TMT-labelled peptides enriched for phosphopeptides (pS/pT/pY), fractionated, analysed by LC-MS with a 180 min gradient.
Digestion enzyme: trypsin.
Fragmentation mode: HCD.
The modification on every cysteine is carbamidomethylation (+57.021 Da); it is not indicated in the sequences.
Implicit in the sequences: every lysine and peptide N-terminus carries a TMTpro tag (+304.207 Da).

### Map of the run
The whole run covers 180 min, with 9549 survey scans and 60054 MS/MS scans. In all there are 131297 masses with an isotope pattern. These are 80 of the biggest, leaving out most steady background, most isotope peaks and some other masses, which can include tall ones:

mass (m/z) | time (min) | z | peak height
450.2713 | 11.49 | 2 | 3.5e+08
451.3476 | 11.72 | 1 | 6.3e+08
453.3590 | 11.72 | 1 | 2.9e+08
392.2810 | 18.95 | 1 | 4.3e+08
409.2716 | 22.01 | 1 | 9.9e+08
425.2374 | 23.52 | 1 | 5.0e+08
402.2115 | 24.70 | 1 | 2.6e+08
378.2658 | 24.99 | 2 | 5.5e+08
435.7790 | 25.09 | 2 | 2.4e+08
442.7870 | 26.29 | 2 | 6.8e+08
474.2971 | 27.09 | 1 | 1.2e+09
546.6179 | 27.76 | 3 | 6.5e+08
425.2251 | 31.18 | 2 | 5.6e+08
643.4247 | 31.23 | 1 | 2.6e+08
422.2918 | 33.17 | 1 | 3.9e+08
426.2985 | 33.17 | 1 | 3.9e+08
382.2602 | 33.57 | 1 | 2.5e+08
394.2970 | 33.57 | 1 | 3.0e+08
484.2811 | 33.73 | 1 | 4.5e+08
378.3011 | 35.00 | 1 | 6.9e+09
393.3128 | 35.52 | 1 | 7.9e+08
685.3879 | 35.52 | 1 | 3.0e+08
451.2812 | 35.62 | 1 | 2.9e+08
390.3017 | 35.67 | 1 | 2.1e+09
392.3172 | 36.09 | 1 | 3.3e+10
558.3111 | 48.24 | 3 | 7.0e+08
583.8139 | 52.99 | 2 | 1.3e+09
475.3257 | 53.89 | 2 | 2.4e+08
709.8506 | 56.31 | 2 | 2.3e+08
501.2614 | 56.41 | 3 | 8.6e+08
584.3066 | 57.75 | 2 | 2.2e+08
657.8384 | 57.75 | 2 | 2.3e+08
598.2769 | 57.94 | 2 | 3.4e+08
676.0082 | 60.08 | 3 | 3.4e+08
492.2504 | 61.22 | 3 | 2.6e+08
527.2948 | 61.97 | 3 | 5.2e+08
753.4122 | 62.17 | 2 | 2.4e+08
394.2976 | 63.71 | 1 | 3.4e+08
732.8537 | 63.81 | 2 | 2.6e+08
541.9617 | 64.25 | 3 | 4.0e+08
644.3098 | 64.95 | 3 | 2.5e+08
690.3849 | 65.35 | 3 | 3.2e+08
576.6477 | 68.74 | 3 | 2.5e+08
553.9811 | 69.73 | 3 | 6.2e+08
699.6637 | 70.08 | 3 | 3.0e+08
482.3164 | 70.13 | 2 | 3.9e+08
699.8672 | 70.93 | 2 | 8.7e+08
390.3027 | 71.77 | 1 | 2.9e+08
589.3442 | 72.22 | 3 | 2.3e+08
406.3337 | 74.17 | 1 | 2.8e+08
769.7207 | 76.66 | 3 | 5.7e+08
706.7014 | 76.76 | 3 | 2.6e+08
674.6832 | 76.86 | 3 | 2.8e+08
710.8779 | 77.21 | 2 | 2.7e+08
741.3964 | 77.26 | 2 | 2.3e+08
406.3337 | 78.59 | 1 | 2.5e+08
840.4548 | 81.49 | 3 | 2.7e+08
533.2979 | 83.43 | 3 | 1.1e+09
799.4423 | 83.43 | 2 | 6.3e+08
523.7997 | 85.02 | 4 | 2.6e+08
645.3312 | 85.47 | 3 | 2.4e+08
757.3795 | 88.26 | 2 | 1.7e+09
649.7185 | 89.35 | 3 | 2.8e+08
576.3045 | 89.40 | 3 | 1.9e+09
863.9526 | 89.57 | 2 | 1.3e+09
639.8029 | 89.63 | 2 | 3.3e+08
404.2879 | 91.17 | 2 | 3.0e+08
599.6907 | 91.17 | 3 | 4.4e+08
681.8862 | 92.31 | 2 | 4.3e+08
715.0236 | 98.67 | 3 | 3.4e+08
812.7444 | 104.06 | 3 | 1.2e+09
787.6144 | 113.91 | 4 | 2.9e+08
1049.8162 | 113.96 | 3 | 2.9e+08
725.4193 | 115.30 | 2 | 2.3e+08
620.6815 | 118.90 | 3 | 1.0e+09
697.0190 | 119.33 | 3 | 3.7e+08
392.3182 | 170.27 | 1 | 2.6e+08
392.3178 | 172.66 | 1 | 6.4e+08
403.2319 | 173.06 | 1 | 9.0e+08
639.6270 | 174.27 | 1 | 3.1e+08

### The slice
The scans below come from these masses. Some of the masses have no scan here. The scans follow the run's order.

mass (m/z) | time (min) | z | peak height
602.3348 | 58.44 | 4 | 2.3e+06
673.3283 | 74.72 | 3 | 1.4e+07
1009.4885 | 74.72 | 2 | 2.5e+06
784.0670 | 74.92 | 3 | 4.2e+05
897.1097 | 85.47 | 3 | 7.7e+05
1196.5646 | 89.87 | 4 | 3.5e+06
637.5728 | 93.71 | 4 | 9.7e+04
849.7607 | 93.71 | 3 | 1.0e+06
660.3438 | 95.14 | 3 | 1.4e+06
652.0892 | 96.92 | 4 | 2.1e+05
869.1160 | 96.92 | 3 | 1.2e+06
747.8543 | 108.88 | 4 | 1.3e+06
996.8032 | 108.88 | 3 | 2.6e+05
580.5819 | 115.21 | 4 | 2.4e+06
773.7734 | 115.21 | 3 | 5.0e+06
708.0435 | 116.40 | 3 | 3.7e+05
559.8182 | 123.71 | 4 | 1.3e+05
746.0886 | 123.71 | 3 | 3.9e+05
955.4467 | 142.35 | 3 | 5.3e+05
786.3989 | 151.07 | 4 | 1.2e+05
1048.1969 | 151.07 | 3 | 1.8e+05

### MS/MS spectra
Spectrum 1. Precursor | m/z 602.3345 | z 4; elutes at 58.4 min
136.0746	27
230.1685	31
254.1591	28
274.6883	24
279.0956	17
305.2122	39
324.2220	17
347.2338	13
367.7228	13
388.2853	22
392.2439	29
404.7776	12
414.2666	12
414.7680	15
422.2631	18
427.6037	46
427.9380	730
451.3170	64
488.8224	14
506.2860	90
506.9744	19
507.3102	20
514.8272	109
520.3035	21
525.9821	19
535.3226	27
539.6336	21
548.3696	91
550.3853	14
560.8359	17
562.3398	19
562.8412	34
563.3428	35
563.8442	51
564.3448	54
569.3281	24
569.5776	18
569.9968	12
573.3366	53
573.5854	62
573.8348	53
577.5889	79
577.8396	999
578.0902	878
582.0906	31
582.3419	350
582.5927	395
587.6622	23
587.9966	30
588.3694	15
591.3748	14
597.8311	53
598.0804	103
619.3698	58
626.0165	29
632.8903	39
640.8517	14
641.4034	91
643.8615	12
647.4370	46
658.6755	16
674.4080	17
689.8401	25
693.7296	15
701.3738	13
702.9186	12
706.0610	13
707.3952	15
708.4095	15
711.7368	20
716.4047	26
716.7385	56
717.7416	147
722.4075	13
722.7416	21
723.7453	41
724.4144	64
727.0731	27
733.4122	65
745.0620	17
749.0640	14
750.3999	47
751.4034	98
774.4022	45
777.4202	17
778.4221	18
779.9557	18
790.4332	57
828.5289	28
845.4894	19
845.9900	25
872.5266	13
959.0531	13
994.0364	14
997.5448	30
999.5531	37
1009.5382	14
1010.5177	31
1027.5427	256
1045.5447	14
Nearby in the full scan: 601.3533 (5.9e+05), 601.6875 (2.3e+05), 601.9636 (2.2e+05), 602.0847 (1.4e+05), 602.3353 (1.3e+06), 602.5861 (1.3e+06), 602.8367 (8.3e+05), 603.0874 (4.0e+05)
Possible peptides:
- SNINGPGT[Phospho]PRPLNRPK - 0.95
Annotation:
577.84 prec-H3PO4++++
578.09 prec-H3PO4++++ isotope
427.94 y8+++
1027.54 b8-H3PO4+
514.83 y6++
598.08 prec-NH3++++
641.40 y8++
548.37 y2+
506.29 b2+
733.41 b4+
451.32 y1+
619.37 b3+
790.43 b5+
597.83 prec-H2O++++
305.21 tag ion
632.89 y8-NH3++
392.24 b1+
254.16 internal PR
845.99 y13-H3PO4++ isotope
689.84 b10++
274.69 y2++
539.63 y11+++
845.49 y13-H3PO4++
591.37 a3+
640.85 b10-H3PO4++
959.05 y15-H3PO4++

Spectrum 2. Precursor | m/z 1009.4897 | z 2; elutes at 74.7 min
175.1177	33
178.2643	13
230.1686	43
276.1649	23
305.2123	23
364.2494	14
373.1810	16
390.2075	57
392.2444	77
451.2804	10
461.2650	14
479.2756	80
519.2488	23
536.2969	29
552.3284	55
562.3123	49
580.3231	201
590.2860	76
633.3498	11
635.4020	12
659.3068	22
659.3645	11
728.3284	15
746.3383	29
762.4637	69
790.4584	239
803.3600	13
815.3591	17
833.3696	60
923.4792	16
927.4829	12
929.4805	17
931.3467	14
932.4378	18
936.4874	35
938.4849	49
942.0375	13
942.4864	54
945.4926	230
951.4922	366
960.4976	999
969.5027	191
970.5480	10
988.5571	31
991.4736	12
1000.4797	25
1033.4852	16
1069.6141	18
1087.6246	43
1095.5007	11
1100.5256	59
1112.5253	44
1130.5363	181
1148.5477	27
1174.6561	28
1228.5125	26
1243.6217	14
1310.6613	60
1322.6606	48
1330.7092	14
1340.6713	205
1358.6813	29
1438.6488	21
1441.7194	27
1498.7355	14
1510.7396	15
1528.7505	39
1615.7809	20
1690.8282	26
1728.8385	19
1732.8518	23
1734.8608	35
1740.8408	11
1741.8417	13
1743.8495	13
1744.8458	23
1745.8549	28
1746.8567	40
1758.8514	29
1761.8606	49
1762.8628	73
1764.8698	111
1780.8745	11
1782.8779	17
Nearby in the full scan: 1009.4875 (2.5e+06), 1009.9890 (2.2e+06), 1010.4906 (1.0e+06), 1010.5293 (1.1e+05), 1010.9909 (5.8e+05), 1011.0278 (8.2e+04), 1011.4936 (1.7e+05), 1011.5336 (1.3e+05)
Possible peptides:
- SSTPLPTVSSS[Phospho]AENTR - 0.85
- SSTPLPTVSS[Phospho]SAENTR - 0.15
Annotation (first sequence):
960.50 prec-H3PO4++
790.46 b5+
1340.67 y13-H3PO4+
580.32 b3+
1130.54 y11-H3PO4+
479.28 b2+
392.24 b1+
590.29 y5+
762.46 a5+
833.37 y8-H3PO4+
390.21 y3+
552.33 a3+
562.31 b3-H2O+
1087.62 b8+
1528.75 y15-H3PO4+
175.12 y1+
988.56 b7+
746.34 y7-H3PO4+
1174.66 b9+
1441.72 y14-H3PO4+
1228.51 y11+
1000.48 prec-H2O++
276.16 y2+
305.21 tag ion
519.25 y4+
659.31 y6-H3PO4+
1438.65 y13+
1069.61 b8-H2O+
932.44 y9-H3PO4+
373.18 y3-NH3+
1033.49 y10-H3PO4+
1330.71 b11-H3PO4+
364.25 a1+
1243.62 y12-H3PO4+
461.27 b2-H2O+
931.35 y8+
659.36 b4-H2O+
970.55 b7-H2O+
451.28 a2+

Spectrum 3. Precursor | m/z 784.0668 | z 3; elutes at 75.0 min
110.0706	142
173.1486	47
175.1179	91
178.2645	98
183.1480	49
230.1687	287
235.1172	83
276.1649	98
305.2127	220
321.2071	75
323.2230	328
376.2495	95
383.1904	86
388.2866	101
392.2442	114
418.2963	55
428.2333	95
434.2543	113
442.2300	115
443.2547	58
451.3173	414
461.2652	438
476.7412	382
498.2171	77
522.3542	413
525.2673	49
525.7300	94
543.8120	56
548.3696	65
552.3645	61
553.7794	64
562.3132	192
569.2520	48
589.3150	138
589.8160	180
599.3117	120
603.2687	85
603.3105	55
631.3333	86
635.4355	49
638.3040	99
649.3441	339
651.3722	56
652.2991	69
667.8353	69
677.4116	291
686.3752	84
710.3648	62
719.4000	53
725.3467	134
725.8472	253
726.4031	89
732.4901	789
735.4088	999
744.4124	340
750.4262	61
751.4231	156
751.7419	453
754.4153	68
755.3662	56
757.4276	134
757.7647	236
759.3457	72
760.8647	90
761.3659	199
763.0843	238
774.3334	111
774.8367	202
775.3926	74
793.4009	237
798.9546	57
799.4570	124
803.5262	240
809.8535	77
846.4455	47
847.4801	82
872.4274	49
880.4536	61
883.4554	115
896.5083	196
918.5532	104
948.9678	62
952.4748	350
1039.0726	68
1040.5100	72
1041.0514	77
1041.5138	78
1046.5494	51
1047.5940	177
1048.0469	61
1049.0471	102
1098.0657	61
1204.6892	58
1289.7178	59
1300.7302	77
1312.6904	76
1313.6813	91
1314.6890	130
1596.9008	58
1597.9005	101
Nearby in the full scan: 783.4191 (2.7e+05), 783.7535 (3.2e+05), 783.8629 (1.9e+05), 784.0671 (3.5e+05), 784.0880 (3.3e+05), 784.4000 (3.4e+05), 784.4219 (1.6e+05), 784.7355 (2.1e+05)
Possible peptides:
- AGESPHS[Phospho]PGVEDAPIAK - 0.99
Annotation:
732.49 y4+
451.32 y1+
522.35 y2+
476.74 b7-H3PO4++
952.47 b7-H3PO4+
649.34 b4+
803.53 y5+
305.21 tag ion
774.84 b12++ isotope
562.31 b3+
1047.59 y7+
110.07 imm H
725.35 b12-H3PO4++
883.46 b6+
442.23 b6++
774.33 b12++
918.55 y6+
376.25 b1+
525.73 b7++
760.86 b13-H3PO4++
631.33 b4-H2O+
383.19 internal PGVE
809.85 b13++
498.22 internal PGVED
1300.73 y10+
652.30 b10++
667.84 b11-H3PO4++
553.78 b9-H3PO4++
603.31 b10-H3PO4++
635.44 y3+
525.27 b8-H3PO4++
569.25 internal PGVEDA

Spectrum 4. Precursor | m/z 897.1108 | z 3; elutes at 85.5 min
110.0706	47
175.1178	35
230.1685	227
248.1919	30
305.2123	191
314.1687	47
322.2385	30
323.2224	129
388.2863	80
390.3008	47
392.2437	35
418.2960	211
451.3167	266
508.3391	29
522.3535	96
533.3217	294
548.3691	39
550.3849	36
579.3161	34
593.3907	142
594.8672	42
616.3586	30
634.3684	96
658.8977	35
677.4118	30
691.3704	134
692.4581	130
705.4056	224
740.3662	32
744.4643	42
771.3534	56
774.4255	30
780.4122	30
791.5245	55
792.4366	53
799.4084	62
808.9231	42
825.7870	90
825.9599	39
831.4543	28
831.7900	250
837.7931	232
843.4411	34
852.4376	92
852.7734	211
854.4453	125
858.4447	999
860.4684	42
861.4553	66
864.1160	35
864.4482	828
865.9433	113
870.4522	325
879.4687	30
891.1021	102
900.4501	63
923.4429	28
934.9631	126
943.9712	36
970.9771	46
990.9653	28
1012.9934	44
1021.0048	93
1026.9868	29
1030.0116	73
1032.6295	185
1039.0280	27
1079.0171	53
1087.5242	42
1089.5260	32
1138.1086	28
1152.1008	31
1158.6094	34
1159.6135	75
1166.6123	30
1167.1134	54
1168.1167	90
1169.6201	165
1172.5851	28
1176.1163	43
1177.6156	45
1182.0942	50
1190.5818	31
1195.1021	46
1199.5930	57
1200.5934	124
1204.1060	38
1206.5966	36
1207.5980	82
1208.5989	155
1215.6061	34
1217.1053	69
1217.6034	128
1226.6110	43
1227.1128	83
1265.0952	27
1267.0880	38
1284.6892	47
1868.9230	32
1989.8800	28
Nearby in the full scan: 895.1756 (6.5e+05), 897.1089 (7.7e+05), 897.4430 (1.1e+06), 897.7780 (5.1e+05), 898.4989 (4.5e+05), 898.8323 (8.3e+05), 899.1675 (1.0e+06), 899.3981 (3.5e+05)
Possible peptides:
- LDTASS[Phospho]NGY[Phospho]QRPGSVVAAK - 0.95
Annotation:
864.45 prec-H3PO4+++
533.32 b2+
451.32 y1+
705.41 b4+
418.30 b1+
305.21 tag ion
1032.63 y8+
593.39 y3+
692.46 y4+
865.94 y13++
891.10 prec-H2O+++
522.35 y2+
634.37 b3+
1030.01 y17-H3PO4++
861.46 b6-H3PO4+
900.45 y14-H3PO4++
791.52 y5+
792.44 b5+
390.30 a1+
1087.52 y18-H3PO4++
594.87 y9++
808.92 y12++
943.97 y15-H3PO4++
658.90 y10++
677.41 a4+
780.41 y11++
616.36 b3-H2O+
774.43 b5-H2O+

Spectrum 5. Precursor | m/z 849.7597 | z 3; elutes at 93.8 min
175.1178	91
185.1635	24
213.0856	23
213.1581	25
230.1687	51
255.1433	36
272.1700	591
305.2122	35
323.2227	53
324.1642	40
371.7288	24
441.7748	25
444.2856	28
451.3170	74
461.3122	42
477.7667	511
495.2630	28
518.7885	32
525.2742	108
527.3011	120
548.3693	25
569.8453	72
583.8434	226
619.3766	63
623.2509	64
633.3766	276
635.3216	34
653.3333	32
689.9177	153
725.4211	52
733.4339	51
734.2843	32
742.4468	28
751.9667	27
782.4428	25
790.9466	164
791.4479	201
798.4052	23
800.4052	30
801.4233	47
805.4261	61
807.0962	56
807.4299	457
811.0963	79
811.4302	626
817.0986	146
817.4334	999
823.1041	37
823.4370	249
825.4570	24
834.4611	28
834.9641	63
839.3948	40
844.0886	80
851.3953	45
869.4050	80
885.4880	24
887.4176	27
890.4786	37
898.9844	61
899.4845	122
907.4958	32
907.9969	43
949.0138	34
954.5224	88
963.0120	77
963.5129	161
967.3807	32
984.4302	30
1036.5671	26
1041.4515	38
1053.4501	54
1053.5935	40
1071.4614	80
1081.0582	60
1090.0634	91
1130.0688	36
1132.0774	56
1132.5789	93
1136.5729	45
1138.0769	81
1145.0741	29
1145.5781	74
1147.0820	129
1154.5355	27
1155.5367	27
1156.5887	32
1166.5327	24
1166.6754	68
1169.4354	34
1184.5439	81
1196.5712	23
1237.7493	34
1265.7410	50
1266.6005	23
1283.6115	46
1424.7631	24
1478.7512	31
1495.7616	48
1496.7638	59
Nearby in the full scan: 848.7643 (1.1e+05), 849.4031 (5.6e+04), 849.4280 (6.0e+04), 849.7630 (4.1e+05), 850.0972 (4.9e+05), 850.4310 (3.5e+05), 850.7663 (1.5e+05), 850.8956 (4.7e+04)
Possible peptides:
- RPPSPDVIVLSDSEQPSS[Phospho]PR - 0.95
Annotation:
272.17 y2+
477.77 b6++
633.38 b9++
583.84 b8++
791.45 b12++ isotope
790.95 b12++
963.51 b15++ isotope
689.92 b10++
817.10 prec-H3PO4+++
899.48 b14++ isotope
527.30 b7++
525.27 y5-H3PO4+
175.12 y1+
954.52 b6+
1184.54 y11-H3PO4+
844.09 prec-NH3+++
869.41 y8-H3PO4+
1071.46 y10-H3PO4+
963.01 b15++
1166.68 b8+
623.25 y5+
898.98 b14++
1496.76 y14-H3PO4+ isotope
725.42 b4-NH3+
733.43 b11++
1265.74 b9+
1495.76 y14-H3PO4+
1283.61 y12-H3PO4+
461.31 b1+
1053.59 b7+
255.14 y2-NH3+
305.21 tag ion
1169.44 y10+
1237.75 a9+
967.38 y8+
653.33 y6-H3PO4+
518.79 b7-NH3++
734.28 y6-NH3+
984.43 y9-H3PO4+
742.45 b4+
834.46 b13++
1036.57 b7-NH3+
213.16 internal VI
371.73 b4++
825.46 b13-H2O++
185.16 internal VI-CO
213.09 internal PD

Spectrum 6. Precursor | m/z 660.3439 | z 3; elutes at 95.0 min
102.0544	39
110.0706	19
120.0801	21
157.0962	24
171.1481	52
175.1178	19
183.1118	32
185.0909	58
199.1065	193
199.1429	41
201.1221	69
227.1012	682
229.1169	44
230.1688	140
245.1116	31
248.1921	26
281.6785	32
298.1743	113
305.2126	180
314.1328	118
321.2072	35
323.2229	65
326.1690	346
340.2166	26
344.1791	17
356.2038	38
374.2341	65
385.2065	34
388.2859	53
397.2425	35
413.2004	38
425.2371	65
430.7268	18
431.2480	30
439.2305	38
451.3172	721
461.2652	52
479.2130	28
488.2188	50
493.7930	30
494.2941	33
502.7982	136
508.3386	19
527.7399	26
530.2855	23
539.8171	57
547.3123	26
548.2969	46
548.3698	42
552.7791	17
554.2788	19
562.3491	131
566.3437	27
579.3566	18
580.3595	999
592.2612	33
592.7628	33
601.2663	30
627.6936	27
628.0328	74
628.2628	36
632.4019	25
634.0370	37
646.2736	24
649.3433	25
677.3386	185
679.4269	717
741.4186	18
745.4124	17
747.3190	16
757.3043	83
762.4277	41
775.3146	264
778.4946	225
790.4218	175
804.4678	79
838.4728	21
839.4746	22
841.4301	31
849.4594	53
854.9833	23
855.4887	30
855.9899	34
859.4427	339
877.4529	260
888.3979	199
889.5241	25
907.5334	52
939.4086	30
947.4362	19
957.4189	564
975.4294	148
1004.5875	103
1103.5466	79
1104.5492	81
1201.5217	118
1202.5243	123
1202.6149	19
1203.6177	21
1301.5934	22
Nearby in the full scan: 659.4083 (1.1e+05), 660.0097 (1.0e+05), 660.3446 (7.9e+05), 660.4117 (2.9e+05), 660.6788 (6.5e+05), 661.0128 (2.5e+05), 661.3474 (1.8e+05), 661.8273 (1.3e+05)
Possible peptides:
- S[Phospho]SSELSPEVVEK - 0.75
- SS[Phospho]SELSPEVVEK - 0.20
Annotation (first sequence):
580.36 y2+
451.32 y1+
679.43 y3+
227.10 internal PE
957.42 b6-H2O+
326.17 internal PEV
775.31 b4+
877.45 b6-H3PO4+
778.49 y4+
888.40 b5+
199.11 internal PE-CO
677.34 b4-H3PO4+
305.21 tag ion
790.42 b5-H3PO4+
975.43 b6+
502.80 y6++
562.35 y2-H2O+
1202.52 b8+ isotope
1201.52 b8+
314.13 internal SPE
298.17 internal LSP
1004.59 y6+
757.30 b4-H2O+
1104.55 b8-H3PO4+ isotope
1103.55 b8-H3PO4+
201.12 internal LS
425.24 internal PEVV
185.09 internal SP
907.53 y5+
171.15 internal VV-CO
461.27 b2-H3PO4+
548.30 b3-H3PO4+
229.12 internal EV
199.14 internal VV
102.05 imm E
413.20 internal SPEV
628.26 b3-H2O+
494.29 y6-H2O++ isotope
281.68 y2-H2O++
183.11 internal LS-H2O
493.79 y6-H2O++
340.22 y3++
889.52 y5-H2O+
646.27 b3+
157.10 internal SP-CO
1203.62 b9-H3PO4+ isotope
554.28 internal PEVVE
947.44 a6+
1202.61 b9-H3PO4+
747.32 a4+

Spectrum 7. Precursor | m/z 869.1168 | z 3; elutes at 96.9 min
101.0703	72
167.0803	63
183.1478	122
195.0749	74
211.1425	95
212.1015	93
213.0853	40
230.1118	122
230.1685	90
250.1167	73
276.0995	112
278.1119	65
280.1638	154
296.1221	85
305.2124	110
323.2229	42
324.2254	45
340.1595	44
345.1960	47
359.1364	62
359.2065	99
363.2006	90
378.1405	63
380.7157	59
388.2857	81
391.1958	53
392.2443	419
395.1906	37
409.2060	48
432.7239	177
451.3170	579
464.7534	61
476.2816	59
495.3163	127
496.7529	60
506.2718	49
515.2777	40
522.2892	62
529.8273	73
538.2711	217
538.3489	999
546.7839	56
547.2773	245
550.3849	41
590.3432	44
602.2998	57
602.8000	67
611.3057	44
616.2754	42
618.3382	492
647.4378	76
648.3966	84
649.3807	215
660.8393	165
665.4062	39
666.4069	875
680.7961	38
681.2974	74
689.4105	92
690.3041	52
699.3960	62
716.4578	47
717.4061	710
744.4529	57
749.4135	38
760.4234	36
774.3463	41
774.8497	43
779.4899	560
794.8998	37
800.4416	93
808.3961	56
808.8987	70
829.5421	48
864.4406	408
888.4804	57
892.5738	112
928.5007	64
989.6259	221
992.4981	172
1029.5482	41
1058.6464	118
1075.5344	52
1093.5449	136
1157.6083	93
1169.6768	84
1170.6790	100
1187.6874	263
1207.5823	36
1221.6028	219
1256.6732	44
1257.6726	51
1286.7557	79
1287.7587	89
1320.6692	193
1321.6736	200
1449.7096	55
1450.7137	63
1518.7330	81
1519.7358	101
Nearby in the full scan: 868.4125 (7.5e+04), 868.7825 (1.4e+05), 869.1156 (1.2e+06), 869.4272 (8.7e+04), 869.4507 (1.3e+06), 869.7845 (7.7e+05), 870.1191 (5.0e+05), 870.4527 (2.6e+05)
Possible peptides:
- SPEVM[Oxidation]QTQVES[Phospho]PLLQSK - 0.99
Annotation:
538.35 y2+
666.41 y3+
717.41 b4+
451.32 y1+
779.49 y4+
618.34 b3+
392.24 b1+
864.44 b5+
1187.69 y8-H3PO4+
989.63 y6+
1221.60 b8+
649.38 y3-NH3+
1321.67 b9+ isotope
1320.67 b9+
992.50 b6+
1093.54 b7+
495.32 y6++
183.15 internal PL-CO
230.11 internal QT
1058.65 y7-H3PO4+
276.10 internal M[Oxidation]Q
892.57 y5+
305.21 tag ion
1519.74 b11-H3PO4+ isotope
211.14 internal PL
212.10 internal QT-H2O
1157.61 b8-CH4SO+
800.44 b5-CH4SO+
689.41 a4+
1287.76 y9-H3PO4+ isotope
648.40 y3-H2O+
1518.73 b11-H3PO4+
1286.76 y9-H3PO4+
529.83 y7-H3PO4++
101.07 imm Q
928.50 b6-CH4SO+
378.14 internal S[Phospho]PL
1450.71 b10+ isotope
699.40 b4-H2O+
1449.71 b10+
1075.53 b7-H2O+
1257.67 b9-CH4SO+ isotope
324.23 internal PLL
1256.67 b9-CH4SO+
590.34 a3+
1029.55 b7-CH4SO+

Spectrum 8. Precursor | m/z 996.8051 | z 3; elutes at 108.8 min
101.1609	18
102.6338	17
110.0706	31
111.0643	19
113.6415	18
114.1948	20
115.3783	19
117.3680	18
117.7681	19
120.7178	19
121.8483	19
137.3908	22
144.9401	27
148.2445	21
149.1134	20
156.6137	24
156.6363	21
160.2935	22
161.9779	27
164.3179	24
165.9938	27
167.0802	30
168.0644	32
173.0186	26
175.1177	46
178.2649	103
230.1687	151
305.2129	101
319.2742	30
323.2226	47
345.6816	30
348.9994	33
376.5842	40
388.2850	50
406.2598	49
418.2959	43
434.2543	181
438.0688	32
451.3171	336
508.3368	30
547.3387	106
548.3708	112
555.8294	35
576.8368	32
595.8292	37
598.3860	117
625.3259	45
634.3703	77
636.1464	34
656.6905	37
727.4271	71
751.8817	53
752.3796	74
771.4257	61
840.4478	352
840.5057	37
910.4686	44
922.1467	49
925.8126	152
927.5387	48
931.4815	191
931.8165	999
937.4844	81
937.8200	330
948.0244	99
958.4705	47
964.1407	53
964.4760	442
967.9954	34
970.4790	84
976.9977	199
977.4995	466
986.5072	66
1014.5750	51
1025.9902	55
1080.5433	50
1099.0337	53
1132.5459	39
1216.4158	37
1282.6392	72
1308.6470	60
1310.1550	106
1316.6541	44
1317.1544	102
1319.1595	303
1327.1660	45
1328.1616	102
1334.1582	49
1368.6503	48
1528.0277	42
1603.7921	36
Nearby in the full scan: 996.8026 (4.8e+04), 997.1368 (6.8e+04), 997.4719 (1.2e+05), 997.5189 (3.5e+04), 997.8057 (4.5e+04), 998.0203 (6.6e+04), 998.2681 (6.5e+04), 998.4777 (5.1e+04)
Possible peptides:
- ELSHS[Phospho]PPRENS[Phospho]FESSLEFK - 0.95
Annotation:
840.45 b5-H3PO4+
451.32 y1+
977.00 y14-H3PO4++
434.25 b1+
598.39 y2+
547.34 b2+
305.21 tag ion
634.37 b3+
727.43 y3+
771.43 b4+
1025.99 y14++
964.14 prec-H3PO4+++
1014.58 y6+
406.26 a1+
927.54 y5+
595.83 b8-H3PO4++
840.51 y4+
110.07 imm H

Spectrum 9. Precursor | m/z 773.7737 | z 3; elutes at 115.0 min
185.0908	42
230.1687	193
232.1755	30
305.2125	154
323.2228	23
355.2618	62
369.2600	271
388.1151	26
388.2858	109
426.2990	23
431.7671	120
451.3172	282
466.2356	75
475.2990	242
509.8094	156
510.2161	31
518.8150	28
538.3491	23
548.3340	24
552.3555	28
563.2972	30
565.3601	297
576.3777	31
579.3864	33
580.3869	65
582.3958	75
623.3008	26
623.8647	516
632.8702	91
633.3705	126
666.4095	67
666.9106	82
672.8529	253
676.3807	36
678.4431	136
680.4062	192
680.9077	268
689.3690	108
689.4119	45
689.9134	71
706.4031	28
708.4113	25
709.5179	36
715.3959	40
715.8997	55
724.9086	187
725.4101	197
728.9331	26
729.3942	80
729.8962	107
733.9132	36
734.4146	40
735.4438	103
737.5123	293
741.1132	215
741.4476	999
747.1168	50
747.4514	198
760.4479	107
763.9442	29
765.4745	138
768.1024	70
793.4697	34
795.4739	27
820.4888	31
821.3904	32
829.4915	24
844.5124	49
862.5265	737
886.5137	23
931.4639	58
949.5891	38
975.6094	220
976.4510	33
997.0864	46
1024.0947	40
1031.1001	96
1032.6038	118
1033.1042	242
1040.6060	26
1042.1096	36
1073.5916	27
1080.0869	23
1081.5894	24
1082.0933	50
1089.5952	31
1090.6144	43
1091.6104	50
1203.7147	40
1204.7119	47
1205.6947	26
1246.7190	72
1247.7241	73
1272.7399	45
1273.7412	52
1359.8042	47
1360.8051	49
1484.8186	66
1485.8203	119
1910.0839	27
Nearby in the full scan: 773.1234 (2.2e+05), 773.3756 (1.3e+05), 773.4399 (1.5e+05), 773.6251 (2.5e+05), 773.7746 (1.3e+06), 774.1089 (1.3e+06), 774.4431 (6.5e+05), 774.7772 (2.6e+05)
Possible peptides:
- KPDS[Phospho]LDLPSLNK - 0.99
Annotation:
862.53 y5+
623.86 b6-H3PO4++
565.36 y2+
737.51 b1+
451.32 y1+
369.26 b1++
680.91 b7-H3PO4++ isotope
672.85 b6++
475.30 b3++
975.61 y6+
741.11 prec-H3PO4+++
680.41 b7-H3PO4++
509.81 b4-H3PO4++
305.21 tag ion
765.47 y4+
678.44 y3+
431.77 y5++
729.90 b7++ isotope
729.39 b7++
1247.72 b6-H3PO4+ isotope
1246.72 b6-H3PO4+
768.10 prec-NH3+++
1484.82 y11-H3PO4+
1273.74 y9-H3PO4+ isotope
844.51 y5-H2O+
1360.81 b7-H3PO4+ isotope
1204.71 y8+ isotope
1359.80 b7-H3PO4+
1272.74 y9-H3PO4+
185.09 internal PS
1203.71 y8+
949.59 b3+
709.52 a1+
728.93 b8-H3PO4++
548.33 y2-NH3+

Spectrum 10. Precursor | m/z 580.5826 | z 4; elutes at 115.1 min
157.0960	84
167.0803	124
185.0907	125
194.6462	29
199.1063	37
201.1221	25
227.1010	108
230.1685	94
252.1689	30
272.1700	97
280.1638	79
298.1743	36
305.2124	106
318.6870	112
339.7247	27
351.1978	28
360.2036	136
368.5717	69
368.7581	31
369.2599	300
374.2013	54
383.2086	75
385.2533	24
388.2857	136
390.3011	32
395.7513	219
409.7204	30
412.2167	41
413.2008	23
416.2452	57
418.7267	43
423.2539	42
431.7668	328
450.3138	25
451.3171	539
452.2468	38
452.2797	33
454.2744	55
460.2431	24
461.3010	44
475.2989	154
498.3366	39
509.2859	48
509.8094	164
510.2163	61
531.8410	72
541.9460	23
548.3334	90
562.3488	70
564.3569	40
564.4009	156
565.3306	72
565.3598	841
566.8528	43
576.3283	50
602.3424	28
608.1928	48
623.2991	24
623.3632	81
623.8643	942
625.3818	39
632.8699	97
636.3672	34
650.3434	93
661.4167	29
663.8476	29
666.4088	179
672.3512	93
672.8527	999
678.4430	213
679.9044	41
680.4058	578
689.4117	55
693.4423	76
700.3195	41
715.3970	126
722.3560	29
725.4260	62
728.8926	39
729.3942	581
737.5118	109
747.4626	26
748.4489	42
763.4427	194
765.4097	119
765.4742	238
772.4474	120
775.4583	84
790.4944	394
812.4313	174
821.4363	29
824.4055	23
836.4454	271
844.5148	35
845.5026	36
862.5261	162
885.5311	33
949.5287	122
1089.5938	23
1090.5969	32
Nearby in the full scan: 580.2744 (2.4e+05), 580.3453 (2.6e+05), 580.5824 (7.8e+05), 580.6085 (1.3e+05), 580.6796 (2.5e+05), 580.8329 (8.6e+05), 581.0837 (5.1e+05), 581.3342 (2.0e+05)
Same neutral mass as scan 9, in a different charge state and at about the same time. Shared peaks include scan 9's b6++, b7++, y1+, y2+, y3+, y4+, y5+ and y5++.
Possible peptides:
- KPDS[Phospho]LDLPSLNK - 0.99
Annotation:
672.85 b6++
623.86 b6-H3PO4++
565.36 y2+
729.39 b7++
680.41 b7-H3PO4++
451.32 y1+
431.77 y5++
369.26 b1++
765.47 y4+
678.44 y3+
812.43 b9-H2O++
509.81 b4-H3PO4++
862.53 y5+
475.30 b3++
185.09 internal PS
167.08 internal PS-H2O
772.45 b9-H3PO4++
737.51 b1+
305.21 tag ion
548.33 y2-NH3+
157.10 internal PS-CO
280.16 internal LPS-H2O
576.33 prec-NH3++++
608.19 internal PDS[Phospho]LD
423.25 y5-NH3++
748.45 y4-NH3+
412.22 internal PSLN
845.50 y5-NH3+
298.17 internal LPS
844.51 y5-H2O+
661.42 y3-NH3+
663.85 b6-H2O++
821.44 b9++
339.72 y3++
747.46 y4-H2O+
201.12 internal SL
413.20 internal DLPS

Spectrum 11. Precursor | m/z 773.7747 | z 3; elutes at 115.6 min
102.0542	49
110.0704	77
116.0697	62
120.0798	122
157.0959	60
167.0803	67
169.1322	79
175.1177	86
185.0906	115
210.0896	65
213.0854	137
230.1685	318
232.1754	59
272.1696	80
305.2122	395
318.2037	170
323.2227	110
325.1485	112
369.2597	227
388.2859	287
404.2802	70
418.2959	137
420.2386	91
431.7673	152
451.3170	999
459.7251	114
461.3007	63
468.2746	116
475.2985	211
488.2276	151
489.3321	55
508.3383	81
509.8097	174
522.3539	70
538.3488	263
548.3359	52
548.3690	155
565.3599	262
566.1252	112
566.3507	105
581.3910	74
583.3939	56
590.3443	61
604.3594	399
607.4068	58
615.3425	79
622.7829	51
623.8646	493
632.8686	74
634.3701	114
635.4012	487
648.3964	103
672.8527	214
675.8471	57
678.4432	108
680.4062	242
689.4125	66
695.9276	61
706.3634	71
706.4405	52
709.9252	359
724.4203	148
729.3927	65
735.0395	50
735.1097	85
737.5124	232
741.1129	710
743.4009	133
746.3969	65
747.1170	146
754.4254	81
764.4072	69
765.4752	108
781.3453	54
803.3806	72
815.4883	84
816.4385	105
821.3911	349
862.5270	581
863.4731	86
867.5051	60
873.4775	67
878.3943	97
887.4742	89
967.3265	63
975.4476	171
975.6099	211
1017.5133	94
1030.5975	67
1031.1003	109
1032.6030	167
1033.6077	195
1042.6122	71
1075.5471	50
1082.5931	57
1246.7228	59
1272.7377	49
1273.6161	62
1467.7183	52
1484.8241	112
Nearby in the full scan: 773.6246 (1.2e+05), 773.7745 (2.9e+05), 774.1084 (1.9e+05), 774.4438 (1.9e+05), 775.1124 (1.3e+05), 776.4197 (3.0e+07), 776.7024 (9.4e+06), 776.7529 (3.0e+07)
Same neutral mass as scan 10, at another charge. The peaks in common include that scan's b6++, b7++, y1+, y2+, y3+, y4+, y5+ and y5++.
Possible peptides:
- KPDS[Phospho]LDLPSLNK - 0.99
Annotation:
451.32 y1+
741.11 prec-H3PO4+++
862.53 y5+
623.86 b6-H3PO4++
305.21 tag ion
565.36 y2+
680.41 b7-H3PO4++
737.51 b1+
369.26 b1++
672.85 b6++
475.30 b3++
975.61 y6+
509.81 b4-H3PO4++
431.77 y5++
1484.82 y11-H3PO4+
678.44 y3+
765.48 y4+
566.35 b5-H3PO4++
615.34 b5++
729.39 b7++
1246.72 b6-H3PO4+
548.34 y2-NH3+
1272.74 y9-H3PO4+

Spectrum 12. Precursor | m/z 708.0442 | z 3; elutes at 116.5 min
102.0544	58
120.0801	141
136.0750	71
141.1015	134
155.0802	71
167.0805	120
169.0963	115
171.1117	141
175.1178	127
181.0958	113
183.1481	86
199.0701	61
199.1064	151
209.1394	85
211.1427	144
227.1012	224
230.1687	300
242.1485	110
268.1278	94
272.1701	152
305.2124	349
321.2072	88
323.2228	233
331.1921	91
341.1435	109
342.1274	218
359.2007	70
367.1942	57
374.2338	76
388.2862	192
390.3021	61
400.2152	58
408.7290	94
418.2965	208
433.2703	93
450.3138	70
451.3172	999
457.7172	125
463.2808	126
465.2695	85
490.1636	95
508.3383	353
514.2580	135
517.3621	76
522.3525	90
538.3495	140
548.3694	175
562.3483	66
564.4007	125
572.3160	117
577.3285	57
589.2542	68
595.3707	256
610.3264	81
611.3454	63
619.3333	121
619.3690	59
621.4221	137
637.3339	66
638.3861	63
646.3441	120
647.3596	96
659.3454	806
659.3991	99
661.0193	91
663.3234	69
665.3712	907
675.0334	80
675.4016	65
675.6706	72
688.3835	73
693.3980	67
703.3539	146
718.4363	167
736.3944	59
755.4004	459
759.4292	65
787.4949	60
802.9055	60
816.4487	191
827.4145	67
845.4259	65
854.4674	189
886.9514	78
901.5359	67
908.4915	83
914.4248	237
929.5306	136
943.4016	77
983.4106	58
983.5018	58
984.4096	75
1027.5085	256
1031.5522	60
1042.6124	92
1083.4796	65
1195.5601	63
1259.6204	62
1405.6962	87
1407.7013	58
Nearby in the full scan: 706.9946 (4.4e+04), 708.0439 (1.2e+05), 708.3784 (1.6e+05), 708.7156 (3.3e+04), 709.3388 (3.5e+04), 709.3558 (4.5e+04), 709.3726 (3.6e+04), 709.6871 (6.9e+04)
Possible peptides:
- TGS[Phospho]NLGLLQVCSGK - 0.90
Annotation:
451.32 y1+
755.40 y4+
508.34 y2+
305.21 tag ion
595.37 y3+
1027.51 b7+
914.42 b6+
816.45 b6-H3PO4+
854.47 y5+
929.53 b7-H3PO4+
463.28 b2+
646.34 b4-H3PO4+
1042.61 b8-H3PO4+
759.43 b5-H3PO4+

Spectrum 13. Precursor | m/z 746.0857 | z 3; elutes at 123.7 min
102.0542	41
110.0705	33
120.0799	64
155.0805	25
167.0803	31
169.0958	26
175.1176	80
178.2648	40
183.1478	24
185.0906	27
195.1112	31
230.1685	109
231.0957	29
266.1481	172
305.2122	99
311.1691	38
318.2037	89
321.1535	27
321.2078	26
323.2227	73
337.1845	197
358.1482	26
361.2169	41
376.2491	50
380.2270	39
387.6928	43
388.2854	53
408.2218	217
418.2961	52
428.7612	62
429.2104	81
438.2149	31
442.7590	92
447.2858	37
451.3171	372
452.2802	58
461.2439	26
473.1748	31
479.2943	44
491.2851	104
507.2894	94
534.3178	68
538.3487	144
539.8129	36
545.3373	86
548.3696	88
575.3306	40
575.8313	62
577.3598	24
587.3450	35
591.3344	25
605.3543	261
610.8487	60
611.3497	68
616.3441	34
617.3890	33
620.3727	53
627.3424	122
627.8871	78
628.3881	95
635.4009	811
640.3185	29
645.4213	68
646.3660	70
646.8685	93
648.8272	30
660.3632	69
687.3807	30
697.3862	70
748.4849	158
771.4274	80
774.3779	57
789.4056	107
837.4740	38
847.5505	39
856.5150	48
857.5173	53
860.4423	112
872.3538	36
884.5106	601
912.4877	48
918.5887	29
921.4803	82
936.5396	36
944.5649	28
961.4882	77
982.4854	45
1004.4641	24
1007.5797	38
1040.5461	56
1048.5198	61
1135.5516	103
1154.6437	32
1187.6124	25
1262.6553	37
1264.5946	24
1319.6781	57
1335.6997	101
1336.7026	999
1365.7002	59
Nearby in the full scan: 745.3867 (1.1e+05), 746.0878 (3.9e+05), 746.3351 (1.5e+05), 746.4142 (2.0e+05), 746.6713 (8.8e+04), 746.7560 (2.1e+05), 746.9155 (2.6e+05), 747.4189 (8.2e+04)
Possible peptides:
- AASAPS[Phospho]LPPAAAVLPSK - 0.99
Annotation:
635.40 y3+
884.51 b7-H3PO4+
451.32 y1+
605.35 b4+
408.22 internal PPAAA
337.18 internal PPAA
266.15 internal PPA
748.48 y4+
538.35 y2+
305.21 tag ion
628.39 y10++ isotope
507.29 internal PPAAAV
318.20 y3++
771.43 b6-H3PO4+
627.89 y10++
534.32 b3+
376.25 b1+
982.49 b7+
847.55 y5+
311.17 internal PAAA
447.29 b2+
587.35 b4-H2O+
617.39 y3-H2O+
918.59 y6+
577.36 a4+

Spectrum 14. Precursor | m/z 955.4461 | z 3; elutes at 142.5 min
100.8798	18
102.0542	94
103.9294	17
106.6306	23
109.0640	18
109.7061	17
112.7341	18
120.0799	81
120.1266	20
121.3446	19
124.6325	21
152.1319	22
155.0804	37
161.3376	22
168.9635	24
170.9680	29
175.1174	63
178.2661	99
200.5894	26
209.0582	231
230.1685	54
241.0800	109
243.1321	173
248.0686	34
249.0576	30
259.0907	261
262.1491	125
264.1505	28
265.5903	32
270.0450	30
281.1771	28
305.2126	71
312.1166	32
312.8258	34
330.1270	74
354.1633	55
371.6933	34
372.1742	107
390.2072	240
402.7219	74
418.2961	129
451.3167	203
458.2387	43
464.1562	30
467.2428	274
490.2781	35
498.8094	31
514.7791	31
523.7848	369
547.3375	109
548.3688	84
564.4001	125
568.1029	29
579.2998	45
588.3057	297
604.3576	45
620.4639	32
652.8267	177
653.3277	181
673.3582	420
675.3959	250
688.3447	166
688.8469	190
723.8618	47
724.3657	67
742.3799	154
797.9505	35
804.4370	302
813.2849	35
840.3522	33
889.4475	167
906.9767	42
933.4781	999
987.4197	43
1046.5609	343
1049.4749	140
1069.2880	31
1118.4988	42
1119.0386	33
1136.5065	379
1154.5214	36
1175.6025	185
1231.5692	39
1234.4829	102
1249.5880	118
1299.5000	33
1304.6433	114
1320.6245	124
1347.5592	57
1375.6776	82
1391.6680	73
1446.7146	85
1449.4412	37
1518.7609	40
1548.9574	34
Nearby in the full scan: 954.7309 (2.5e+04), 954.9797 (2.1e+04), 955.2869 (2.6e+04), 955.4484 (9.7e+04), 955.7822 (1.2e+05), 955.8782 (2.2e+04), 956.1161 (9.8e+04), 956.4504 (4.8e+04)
Possible peptides:
- IEGAEELEEAAALSCFS[Phospho]PSVQSR - 0.99
Annotation:
933.48 b6+
673.36 y6+
1136.51 y10-H3PO4+
1046.56 b7+
804.44 b5+
259.09 internal EE
675.40 b4+
390.21 y3+
1175.60 b8+
243.13 internal EL
889.45 y8-H3PO4+
742.38 y7-H3PO4+
1049.47 y9-H3PO4+
418.30 b1+
262.15 y2+
1320.62 y12-H3PO4+
1249.59 y11-H3PO4+
1304.64 b9+
547.34 b2+
241.08 internal EE-H2O
372.17 internal EEL
1234.48 y10+
102.05 imm E
1446.71 b11+
1375.68 b10+
120.08 imm F
330.13 internal AEE
1391.67 y13-H3PO4+
305.21 tag ion
175.12 y1+
1347.56 y11+
354.16 internal EEL-H2O
604.36 b3+
987.42 y8+
371.69 y7-H3PO4++
248.07 internal SC
840.35 y7+
312.12 internal AEE-H2O

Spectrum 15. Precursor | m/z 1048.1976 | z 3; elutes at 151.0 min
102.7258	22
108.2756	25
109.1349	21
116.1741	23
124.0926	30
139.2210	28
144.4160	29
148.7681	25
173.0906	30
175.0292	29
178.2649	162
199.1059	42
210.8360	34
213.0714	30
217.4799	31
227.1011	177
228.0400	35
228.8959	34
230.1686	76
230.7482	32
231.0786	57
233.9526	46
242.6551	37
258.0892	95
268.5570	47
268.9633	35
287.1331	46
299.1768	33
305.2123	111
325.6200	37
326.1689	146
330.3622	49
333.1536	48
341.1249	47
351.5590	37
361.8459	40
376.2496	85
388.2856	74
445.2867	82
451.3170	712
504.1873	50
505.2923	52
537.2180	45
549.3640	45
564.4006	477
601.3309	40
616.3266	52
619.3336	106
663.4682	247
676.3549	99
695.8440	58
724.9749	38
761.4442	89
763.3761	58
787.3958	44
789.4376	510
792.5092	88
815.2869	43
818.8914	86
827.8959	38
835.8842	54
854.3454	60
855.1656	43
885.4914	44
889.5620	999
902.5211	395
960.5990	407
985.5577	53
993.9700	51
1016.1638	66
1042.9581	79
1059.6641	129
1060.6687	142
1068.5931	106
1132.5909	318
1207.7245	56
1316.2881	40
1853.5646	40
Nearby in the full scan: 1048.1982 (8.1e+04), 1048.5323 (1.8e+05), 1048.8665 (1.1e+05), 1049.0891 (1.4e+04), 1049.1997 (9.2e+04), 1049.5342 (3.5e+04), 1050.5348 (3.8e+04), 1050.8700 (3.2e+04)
Possible peptides:
- AENGLLM[Oxidation]T[Phospho]PCYTANFVAPEVLK - 0.90
- AENGLLM[Oxidation]TPCYT[Phospho]ANFVAPEVLK - 0.05
Annotation (first sequence):
889.56 y5+
451.32 y1+
789.44 b5+
564.40 y2+
960.60 y6+
902.52 b6+
1132.59 b8-H3PO4+
663.47 y3+
227.10 internal PE
326.17 internal PEV
1060.67 y7+ isotope
1059.66 y7+
305.21 tag ion
619.33 b3+
676.35 b4+
258.09 internal PC
761.44 a5+
792.51 y4+
376.25 b1+
445.29 y5++
985.56 b7-CH4SO+
505.29 b2+
333.15 internal ANF
287.13 internal TAN
885.49 b6-NH3+
199.11 internal PE-CO
173.09 internal TA

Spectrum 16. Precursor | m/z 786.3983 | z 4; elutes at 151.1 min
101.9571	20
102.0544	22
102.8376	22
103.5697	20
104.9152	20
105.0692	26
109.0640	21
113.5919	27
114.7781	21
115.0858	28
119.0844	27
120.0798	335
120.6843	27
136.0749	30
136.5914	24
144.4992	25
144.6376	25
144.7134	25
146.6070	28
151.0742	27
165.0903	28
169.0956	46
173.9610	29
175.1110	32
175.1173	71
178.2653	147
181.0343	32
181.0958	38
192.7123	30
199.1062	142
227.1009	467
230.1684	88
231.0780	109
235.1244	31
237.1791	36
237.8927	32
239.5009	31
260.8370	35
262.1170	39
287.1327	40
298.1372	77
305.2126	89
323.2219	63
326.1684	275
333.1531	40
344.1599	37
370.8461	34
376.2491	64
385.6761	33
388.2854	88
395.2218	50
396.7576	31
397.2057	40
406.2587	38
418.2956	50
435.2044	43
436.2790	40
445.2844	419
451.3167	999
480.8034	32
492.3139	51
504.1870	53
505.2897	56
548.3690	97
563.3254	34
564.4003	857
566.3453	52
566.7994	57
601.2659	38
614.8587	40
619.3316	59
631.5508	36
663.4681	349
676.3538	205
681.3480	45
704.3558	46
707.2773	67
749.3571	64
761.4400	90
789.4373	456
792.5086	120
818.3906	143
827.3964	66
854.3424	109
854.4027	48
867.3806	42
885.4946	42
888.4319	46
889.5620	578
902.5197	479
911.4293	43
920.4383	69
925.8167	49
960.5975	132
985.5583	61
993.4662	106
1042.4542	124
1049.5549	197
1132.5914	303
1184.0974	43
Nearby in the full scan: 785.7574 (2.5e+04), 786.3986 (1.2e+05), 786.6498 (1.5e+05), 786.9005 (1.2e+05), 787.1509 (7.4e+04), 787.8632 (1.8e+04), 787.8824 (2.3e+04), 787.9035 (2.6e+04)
Same neutral mass as scan 15, at another charge and at about the same time. Recurring here: scan 15's b6+, y1+, y2+, y3+, y4+, y5+, y5++ and y6+.
Possible peptides:
- AENGLLM[Oxidation]T[Phospho]PCYTANFVAPEVLK - 0.95
Annotation:
451.32 y1+
564.40 y2+
889.56 y5+
902.52 b6+
227.10 internal PE
789.44 b5+
445.28 y5++
663.47 y3+
120.08 imm F
1132.59 b8-H3PO4+
326.17 internal PEV
676.35 b4+
1049.55 b7+
199.11 internal PE-CO
960.60 y6+
792.51 y4+
761.44 a5+
305.21 tag ion
298.14 internal APE
707.28 internal PCYTAN
376.25 b1+
985.56 b7-CH4SO+
619.33 b3+
505.29 b2+
169.10 internal AP
885.49 b6-NH3+
333.15 internal ANF
397.21 internal VAPE
287.13 internal TAN
436.28 y5-H2O++
262.12 internal NF
480.80 y6++
396.76 y4++
136.07 imm Y
102.05 imm E

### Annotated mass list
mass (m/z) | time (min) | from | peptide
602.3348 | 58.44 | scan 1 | SNINGPGT[Phospho]PRPLNRPK
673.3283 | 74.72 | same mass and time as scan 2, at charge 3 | SSTPLPTVSSS[Phospho]AENTR (site uncertain)
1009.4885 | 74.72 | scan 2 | SSTPLPTVSSS[Phospho]AENTR (site uncertain)
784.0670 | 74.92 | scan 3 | AGESPHS[Phospho]PGVEDAPIAK
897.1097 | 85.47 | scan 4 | LDTASS[Phospho]NGY[Phospho]QRPGSVVAAK
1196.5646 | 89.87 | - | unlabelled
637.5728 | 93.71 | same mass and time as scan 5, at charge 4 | RPPSPDVIVLSDSEQPSS[Phospho]PR
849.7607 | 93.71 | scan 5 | RPPSPDVIVLSDSEQPSS[Phospho]PR
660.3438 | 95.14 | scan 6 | S[Phospho]SSELSPEVVEK (site uncertain)
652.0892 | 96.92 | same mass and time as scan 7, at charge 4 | SPEVM[Oxidation]QTQVES[Phospho]PLLQSK
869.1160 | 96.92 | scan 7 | SPEVM[Oxidation]QTQVES[Phospho]PLLQSK
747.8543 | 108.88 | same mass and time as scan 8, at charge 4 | ELSHS[Phospho]PPRENS[Phospho]FESSLEFK
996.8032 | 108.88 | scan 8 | ELSHS[Phospho]PPRENS[Phospho]FESSLEFK
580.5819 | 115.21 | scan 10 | KPDS[Phospho]LDLPSLNK
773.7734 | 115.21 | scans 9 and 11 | KPDS[Phospho]LDLPSLNK
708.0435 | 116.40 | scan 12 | TGS[Phospho]NLGLLQVCSGK
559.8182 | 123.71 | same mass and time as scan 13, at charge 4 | AASAPS[Phospho]LPPAAAVLPSK
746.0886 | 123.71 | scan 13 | AASAPS[Phospho]LPPAAAVLPSK
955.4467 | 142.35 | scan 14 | IEGAEELEEAAALSCFS[Phospho]PSVQSR
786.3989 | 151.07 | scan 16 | AENGLLM[Oxidation]T[Phospho]PCYTANFVAPEVLK
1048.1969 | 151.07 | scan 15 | AENGLLM[Oxidation]T[Phospho]PCYTANFVAPEVLK (site uncertain)